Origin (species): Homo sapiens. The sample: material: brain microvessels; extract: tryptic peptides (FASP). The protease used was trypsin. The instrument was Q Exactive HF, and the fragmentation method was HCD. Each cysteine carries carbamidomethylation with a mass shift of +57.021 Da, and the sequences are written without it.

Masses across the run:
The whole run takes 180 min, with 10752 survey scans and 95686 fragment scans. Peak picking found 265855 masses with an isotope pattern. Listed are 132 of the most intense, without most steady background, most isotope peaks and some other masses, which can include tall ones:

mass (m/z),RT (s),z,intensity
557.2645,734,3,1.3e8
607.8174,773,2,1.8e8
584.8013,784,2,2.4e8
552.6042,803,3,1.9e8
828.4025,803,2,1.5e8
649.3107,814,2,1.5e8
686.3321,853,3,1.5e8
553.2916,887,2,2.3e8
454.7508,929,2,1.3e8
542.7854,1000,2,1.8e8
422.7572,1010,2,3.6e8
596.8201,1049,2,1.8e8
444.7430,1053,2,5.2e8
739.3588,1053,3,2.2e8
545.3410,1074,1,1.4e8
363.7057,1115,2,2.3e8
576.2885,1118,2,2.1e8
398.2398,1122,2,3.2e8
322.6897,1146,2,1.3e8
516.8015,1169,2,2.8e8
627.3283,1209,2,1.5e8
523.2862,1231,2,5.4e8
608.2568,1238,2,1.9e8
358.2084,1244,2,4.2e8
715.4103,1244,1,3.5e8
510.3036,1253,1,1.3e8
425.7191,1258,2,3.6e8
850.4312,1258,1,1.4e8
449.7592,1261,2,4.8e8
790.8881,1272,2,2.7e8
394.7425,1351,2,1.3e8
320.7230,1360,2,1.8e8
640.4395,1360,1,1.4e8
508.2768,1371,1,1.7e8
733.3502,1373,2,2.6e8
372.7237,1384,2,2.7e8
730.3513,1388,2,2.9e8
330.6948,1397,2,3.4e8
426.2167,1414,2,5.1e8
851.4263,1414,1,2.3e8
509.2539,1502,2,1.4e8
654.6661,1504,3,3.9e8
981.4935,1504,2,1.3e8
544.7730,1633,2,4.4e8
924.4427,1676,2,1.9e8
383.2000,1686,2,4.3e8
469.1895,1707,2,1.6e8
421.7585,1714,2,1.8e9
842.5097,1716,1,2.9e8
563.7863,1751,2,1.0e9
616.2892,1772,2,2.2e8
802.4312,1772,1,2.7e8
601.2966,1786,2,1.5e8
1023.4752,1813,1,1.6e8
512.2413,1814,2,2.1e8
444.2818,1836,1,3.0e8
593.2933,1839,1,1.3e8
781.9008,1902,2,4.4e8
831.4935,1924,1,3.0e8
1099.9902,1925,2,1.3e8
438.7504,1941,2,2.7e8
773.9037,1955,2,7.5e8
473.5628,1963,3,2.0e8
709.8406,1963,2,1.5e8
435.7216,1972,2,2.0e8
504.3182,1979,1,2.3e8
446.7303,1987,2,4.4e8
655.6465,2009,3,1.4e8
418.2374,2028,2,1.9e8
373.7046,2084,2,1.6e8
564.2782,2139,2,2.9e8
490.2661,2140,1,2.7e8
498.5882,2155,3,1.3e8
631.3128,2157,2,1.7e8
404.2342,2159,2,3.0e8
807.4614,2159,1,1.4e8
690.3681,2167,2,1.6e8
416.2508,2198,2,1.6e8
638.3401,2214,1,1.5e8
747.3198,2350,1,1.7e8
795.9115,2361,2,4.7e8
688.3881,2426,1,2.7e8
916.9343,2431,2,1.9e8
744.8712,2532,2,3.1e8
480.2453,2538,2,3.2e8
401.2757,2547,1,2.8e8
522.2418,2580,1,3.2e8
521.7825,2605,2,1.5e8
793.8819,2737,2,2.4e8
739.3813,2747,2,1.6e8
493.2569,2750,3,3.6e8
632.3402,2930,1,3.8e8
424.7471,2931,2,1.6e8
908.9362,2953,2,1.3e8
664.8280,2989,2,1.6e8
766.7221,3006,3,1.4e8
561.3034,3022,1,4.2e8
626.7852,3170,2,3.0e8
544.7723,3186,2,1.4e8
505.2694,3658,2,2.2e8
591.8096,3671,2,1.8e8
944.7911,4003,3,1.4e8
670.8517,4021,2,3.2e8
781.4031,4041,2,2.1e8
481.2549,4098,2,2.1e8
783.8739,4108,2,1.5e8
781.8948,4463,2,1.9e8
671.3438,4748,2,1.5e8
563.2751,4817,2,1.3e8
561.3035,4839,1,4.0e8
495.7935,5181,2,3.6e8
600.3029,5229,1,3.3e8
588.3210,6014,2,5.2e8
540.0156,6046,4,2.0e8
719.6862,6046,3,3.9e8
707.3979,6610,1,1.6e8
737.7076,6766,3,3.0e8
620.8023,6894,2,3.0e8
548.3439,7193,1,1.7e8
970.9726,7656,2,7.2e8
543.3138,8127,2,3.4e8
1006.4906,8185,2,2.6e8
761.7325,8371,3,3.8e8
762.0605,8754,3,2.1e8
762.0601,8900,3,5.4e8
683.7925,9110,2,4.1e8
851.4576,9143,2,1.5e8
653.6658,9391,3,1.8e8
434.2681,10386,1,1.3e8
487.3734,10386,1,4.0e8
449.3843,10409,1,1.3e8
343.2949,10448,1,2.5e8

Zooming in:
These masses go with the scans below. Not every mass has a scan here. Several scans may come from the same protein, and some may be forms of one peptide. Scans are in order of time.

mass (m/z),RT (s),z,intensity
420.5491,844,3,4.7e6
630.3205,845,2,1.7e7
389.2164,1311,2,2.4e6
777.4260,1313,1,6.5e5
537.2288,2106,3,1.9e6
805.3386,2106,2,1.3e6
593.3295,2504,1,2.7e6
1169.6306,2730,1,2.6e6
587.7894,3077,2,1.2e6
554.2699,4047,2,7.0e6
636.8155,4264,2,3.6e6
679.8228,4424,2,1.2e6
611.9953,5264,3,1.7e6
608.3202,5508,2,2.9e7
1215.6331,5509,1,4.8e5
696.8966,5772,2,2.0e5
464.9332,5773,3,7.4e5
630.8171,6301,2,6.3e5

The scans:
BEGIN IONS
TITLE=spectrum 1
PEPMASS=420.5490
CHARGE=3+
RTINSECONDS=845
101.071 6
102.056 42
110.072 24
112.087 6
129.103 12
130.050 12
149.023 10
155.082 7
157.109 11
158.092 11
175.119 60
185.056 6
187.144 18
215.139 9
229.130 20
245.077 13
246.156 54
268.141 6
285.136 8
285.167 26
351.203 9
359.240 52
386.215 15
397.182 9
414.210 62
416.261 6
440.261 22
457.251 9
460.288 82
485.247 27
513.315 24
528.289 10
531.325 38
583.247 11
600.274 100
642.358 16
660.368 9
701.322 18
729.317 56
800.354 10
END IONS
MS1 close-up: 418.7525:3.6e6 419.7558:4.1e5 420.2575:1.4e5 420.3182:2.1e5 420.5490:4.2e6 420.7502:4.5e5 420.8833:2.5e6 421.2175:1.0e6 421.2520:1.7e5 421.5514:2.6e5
Ranking:
1) RQEADEATLAR, 0.99
Ion assignments:
ion	m/z
y(1)	175.119
y(2)	246.156
y(3)	359.240
y(4)	460.288
y(5)	531.325
y(6)	660.368
b(2)	285.167
b(3)	414.210
b(4)	485.247
b(5)	600.274
b(6)	729.317
b(7)	800.354
y(1)-H2O	157.109
y(1)-NH3	158.092
y(2)-NH3	229.130
y(5)-H2O	513.315
y(6)-H2O	642.358
b(2)-NH3	268.141
b(3)-NH3	397.182
b(5)-NH3	583.247
a(3)	386.215
a(4)	457.251
a(6)	701.322
internal-TL-CO	187.144
internal-TL	215.139
internal-DE	245.077
immonium Q	101.071
immonium E	102.056
immonium R-NH3	112.087

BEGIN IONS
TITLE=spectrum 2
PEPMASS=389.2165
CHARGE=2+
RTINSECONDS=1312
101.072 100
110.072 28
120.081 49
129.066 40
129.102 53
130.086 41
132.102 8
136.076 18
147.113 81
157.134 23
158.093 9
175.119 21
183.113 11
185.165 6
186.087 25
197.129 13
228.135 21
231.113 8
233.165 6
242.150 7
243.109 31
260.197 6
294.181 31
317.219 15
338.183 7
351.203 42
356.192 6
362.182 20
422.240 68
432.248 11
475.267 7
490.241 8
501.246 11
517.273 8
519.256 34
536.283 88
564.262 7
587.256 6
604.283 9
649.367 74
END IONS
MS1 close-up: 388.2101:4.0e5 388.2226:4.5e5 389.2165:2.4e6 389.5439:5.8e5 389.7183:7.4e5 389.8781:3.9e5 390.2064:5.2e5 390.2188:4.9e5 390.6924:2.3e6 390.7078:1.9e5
Ranking:
1) GALNAGFK, 0.99
Ion assignments:
ion	m/z
y(1)	147.113
y(2)	294.181
y(3)	351.203
y(4)	422.240
y(5)	536.283
y(6)	649.367
b(2)	129.066
b(3)	242.150
b(4)	356.192
y(1)-H2O	129.102
y(1)-NH3	130.086
y(5)-NH3	519.256
b(4)-H2O	338.183
a(2)	101.072
internal-NA-CO	158.093
internal-NA	186.087
internal-LN	228.135
internal-NAG	243.109
immonium F	120.081

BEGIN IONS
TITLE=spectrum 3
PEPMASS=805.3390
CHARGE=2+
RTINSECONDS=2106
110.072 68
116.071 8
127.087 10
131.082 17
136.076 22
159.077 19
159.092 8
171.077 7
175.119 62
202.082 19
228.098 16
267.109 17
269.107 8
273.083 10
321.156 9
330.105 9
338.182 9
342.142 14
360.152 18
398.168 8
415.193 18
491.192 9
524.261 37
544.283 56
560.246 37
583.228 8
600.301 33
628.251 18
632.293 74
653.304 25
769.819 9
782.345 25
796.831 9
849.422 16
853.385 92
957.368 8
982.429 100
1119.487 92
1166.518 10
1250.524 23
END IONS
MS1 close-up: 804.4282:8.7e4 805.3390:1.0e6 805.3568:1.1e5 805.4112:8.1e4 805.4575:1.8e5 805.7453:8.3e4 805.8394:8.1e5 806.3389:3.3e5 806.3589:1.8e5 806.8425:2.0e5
Ranking:
1) ASSNMHEAEEWYR, 0.99
Ion assignments:
ion	m/z
y(1)	175.119
y(2)	338.182
y(3)	524.261
y(4)	653.304
y(5)	782.345
y(6)	853.385
y(7)	982.429
y(8)	1119.487
y(8)^2	560.246
y(9)	1250.524
y(12)^2	769.819
b(2)	159.077
b(4)	360.152
b(5)	491.192
b(6)	628.251
b(9)	957.368
y(2)-NH3	321.156
b(3)-H2O	228.098
b(4)-H2O	342.142
a(2)	131.082
parent-NH3^2	796.831
internal-SN	202.082
internal-HE	267.109
internal-MH	269.107
immonium H	110.072
immonium Y	136.076
immonium W	159.092

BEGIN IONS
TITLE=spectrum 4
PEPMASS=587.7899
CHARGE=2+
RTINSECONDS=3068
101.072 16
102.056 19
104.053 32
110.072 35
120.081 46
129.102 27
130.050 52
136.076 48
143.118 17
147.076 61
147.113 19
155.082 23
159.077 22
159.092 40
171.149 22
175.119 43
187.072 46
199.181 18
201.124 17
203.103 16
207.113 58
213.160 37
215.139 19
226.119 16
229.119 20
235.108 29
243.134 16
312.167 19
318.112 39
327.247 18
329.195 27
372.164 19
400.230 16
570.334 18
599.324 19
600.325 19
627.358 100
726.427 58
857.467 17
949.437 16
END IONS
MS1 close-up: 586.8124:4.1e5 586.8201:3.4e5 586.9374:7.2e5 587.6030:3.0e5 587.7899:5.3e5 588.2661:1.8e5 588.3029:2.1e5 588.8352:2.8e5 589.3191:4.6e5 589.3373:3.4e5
Ranking:
1) GEMMVGGLAPGR, 0.99
Ion assignments:
ion	m/z
y(1)	175.119
y(3)	329.195
y(4)	400.230
y(6)	570.334
y(7)	627.358
y(8)	726.427
y(9)	857.467
b(2)	187.072
b(3)	318.112
y(3)-NH3	312.167
a(2)	159.077
internal-APG	226.119
immonium E	102.056
immonium M	104.053

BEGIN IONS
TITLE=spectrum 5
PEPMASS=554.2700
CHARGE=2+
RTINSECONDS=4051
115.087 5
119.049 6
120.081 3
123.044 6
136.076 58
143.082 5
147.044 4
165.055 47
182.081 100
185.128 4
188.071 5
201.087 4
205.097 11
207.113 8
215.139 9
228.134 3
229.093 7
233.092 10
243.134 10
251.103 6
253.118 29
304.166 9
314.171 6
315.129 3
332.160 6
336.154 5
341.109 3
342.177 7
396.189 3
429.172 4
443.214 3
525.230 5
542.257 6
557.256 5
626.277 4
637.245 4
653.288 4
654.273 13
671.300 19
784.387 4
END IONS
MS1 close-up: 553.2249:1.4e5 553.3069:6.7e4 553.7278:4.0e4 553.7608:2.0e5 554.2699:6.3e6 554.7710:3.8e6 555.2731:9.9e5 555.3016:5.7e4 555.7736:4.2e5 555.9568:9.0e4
Ranking:
1) LEAENNLAAY, 0.99
Ion assignments:
ion	m/z
y(1)	182.081
y(2)	253.118
b(2)	243.134
b(3)	314.171
b(4)	443.214
b(5)	557.256
b(6)	671.300
b(7)	784.387
b(6)-H2O	653.288
b(6)-NH3	654.273
a(2)	215.139
internal-AA-CO	115.087
internal-AA	143.082
internal-LA	185.128
internal-EA	201.087
internal-NL	228.134
internal-NN	229.093
internal-AEN	315.129
internal-NNL	342.177
internal-AENN	429.172
immonium Y	136.076

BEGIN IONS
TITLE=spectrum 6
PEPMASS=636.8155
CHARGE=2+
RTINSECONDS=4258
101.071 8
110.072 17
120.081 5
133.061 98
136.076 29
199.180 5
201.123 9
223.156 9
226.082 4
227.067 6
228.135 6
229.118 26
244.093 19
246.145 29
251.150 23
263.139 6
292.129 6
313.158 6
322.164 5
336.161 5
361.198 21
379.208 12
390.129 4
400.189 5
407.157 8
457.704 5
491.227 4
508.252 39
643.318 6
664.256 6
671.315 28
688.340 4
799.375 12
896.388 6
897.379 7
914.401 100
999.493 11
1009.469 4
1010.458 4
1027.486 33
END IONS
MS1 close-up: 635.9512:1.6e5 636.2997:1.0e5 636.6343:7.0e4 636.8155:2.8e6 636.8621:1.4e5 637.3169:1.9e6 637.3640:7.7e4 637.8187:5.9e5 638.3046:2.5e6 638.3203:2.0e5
Ranking:
1) HLQEYQDLLN, 0.99
Ion assignments:
ion	m/z
y(1)	133.061
y(2)	246.145
b(2)	251.150
b(3)	379.208
b(4)	508.252
b(5)	671.315
b(5)^2	336.161
b(6)	799.375
b(6)^2	400.189
b(7)	914.401
b(7)^2	457.704
b(8)	1027.486
y(2)-H2O	228.135
y(2)-NH3	229.118
b(3)-H2O	361.198
b(4)-NH3	491.227
b(7)-H2O	896.388
b(7)-NH3	897.379
b(8)-H2O	1009.469
b(8)-NH3	1010.458
a(2)	223.156
a(5)	643.318
a(8)	999.493
internal-QD	244.093
internal-YQ	292.129
internal-YQD	407.157
immonium Q	101.071
immonium H	110.072
immonium Y	136.076

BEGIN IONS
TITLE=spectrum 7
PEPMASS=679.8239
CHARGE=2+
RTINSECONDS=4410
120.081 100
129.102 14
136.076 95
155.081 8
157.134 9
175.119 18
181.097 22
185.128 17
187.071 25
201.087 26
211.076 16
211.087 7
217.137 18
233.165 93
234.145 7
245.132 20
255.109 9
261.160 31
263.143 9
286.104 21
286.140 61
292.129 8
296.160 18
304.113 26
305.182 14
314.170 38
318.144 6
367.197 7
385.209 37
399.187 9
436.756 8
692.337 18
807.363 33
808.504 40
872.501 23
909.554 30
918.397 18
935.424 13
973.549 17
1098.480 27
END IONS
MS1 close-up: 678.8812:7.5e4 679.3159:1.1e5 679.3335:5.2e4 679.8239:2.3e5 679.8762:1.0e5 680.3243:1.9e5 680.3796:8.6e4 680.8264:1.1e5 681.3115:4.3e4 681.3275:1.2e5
Ranking:
1) FLYQDSNWASK, 0.99
Ion assignments:
ion	m/z
y(2)	234.145
y(3)	305.182
y(6)	692.337
y(7)	807.363
y(8)	935.424
y(9)	1098.480
b(2)	261.160
y(1)-H2O	129.102
y(8)-NH3	918.397
a(2)	233.165
internal-YQ	292.129
immonium F	120.081
immonium Y	136.076

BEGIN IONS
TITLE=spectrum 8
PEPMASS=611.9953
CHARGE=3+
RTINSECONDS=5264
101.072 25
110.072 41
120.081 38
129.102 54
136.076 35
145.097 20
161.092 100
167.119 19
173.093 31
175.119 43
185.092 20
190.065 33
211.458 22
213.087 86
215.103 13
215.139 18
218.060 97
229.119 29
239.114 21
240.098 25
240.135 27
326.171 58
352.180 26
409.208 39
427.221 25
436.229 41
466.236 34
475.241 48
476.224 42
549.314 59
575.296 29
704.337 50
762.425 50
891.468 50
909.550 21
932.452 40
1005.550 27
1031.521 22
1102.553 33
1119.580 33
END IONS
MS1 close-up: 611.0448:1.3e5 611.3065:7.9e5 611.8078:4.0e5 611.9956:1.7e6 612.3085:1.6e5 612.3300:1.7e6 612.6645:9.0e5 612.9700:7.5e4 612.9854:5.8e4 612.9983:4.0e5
Ranking:
1) QQVHVELDVAKPDLTAA, 0.60
2) another sequence or form, 0.40
Ion assignments:
ion	m/z
y(2)	161.092
b(8)^2	475.241
b(10)	1119.580
b(2)-H2O	239.114
b(2)-NH3	240.098
b(4)-NH3	476.224
b(5)-NH3	575.296
b(6)-NH3	704.337
b(6)-H2O^2	352.180
b(7)-NH3^2	409.208
b(8)-NH3	932.452
b(8)-H2O^2	466.236
b(9)-NH3	1031.521
b(10)-NH3	1102.553
a(1)	101.072
internal-TA-CO	145.097
internal-TA	173.093
internal-PD-CO	185.092
internal-PD	213.087
internal-DV	215.103
internal-LT	215.139
internal-VE	229.119
internal-PDL	326.171
internal-PDLT	427.221
immonium H	110.072

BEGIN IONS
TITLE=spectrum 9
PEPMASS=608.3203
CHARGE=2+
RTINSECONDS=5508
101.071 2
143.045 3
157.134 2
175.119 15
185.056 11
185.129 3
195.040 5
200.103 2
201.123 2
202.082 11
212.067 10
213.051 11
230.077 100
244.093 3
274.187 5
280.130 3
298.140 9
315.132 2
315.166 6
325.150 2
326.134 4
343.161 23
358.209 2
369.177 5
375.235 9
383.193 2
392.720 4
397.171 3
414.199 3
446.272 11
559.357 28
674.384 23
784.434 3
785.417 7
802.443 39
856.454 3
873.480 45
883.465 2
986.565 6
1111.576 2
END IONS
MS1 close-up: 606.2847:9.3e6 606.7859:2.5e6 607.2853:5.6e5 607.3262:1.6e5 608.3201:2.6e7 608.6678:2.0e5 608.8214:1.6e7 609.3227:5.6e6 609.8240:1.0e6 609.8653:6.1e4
Ranking:
1) DNLAQDLATVR, 0.99
Ion assignments:
ion	m/z
y(1)	175.119
y(2)	274.187
y(3)	375.235
y(4)	446.272
y(5)	559.357
y(6)	674.384
y(7)	802.443
y(8)	873.480
y(9)	986.565
b(2)	230.077
b(3)	343.161
b(4)	414.199
y(3)-NH3	358.209
y(7)-H2O	784.434
y(7)-NH3	785.417
y(7)-H2O^2	392.720
y(8)-NH3	856.454
b(2)-H2O	212.067
b(2)-NH3	213.051
b(3)-H2O	325.150
b(3)-NH3	326.134
b(4)-NH3	397.171
a(2)	202.082
a(3)	315.166
internal-LA-CO	157.134
internal-LA	185.129
internal-AQ	200.103
internal-TV	201.123
internal-QD	244.093
internal-AQD	315.132
immonium Q	101.071

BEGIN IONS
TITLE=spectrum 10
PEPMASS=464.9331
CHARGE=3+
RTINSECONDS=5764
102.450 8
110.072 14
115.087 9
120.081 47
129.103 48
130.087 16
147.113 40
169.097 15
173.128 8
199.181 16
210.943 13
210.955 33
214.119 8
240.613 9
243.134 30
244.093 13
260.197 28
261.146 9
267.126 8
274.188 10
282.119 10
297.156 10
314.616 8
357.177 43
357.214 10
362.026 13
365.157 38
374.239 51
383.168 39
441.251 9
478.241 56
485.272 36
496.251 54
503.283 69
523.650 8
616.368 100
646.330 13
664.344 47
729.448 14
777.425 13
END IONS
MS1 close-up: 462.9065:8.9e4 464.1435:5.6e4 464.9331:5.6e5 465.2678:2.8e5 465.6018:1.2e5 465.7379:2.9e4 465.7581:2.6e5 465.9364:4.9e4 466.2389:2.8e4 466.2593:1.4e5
Ranking:
1) GSHTLPALLENLK, 0.99
Ion assignments:
ion	m/z
y(1)	147.113
y(2)	260.197
y(3)	374.239
y(4)	503.283
y(5)	616.368
y(6)	729.448
b(3)	282.119
b(4)	383.168
b(5)	496.251
b(6)^2	297.156
b(7)	664.344
b(8)	777.425
y(1)-H2O	129.103
y(1)-NH3	130.087
y(3)-NH3	357.214
y(4)-H2O	485.272
b(4)-H2O	365.157
b(5)-H2O	478.241
b(7)-H2O	646.330
internal-PA	169.097
internal-LE	243.134
internal-EN	244.093
internal-LEN	357.177
immonium H	110.072

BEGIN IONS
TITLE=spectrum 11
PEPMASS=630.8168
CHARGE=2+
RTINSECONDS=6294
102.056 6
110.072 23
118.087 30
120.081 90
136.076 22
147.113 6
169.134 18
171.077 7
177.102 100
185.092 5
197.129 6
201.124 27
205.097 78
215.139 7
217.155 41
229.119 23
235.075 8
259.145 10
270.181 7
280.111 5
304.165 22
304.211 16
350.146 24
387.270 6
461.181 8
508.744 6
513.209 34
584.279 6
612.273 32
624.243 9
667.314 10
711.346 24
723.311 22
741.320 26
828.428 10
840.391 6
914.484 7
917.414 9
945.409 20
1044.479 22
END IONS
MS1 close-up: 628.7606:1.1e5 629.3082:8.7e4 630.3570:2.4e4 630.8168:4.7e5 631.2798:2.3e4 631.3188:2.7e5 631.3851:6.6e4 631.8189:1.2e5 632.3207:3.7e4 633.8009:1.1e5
Ranking:
1) GFVEPDHYVVV, 0.99
Ion assignments:
ion	m/z
y(1)	118.087
y(2)	217.155
y(7)	828.428
b(2)	205.097
b(3)	304.165
b(8)	945.409
b(9)	1044.479
a(2)	177.102
a(8)	917.414
internal-VE-CO	201.124
internal-VE	229.119
internal-PDH	350.146
internal-PDHY	513.209
internal-PDHYV	612.273
internal-PDHYVV	711.346
immonium E	102.056
immonium H	110.072
immonium F	120.081
immonium Y	136.076

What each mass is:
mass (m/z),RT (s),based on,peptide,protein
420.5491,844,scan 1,RQEADEATLAR,GFAP
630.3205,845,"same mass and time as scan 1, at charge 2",RQEADEATLAR,GFAP
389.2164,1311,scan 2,GALNAGFK,GFAP
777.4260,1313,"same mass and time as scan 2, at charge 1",GALNAGFK,GFAP
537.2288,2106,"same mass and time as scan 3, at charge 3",ASSNMHEAEEWYR,GFAP
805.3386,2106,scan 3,ASSNMHEAEEWYR,GFAP
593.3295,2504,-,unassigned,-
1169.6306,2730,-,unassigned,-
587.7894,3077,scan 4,GEMMVGGLAPGR,GFAP
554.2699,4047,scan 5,LEAENNLAAY,GFAP
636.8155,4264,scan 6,HLQEYQDLLN,GFAP
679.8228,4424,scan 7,FLYQDSNWASK,TFRC
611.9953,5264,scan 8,QQVHVELDVAKPDLTAA (uncertain),"GFAP, if the peptide is right"
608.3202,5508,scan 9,DNLAQDLATVR,GFAP
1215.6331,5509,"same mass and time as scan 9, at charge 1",DNLAQDLATVR,GFAP
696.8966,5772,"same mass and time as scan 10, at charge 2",GSHTLPALLENLK,TFRC
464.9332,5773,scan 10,GSHTLPALLENLK,TFRC
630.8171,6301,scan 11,GFVEPDHYVVV,TFRC

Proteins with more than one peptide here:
- Scans 1, 2, 3, 4, 5, 6 and 9: 7 peptides of Glial fibrillary acidic protein (GFAP, P14136). These scans cover residues 18-29, 56-63, 142-152, 163-183, 246-258 and 345-354 of its 432 residues. Scan 8 may belong here too.
- Scans 7, 10 and 11: 3 peptides of Transferrin receptor protein 1 (TFRC, P02786). These scans cover residues 395-405, 521-531 and 705-717 of its 760 residues.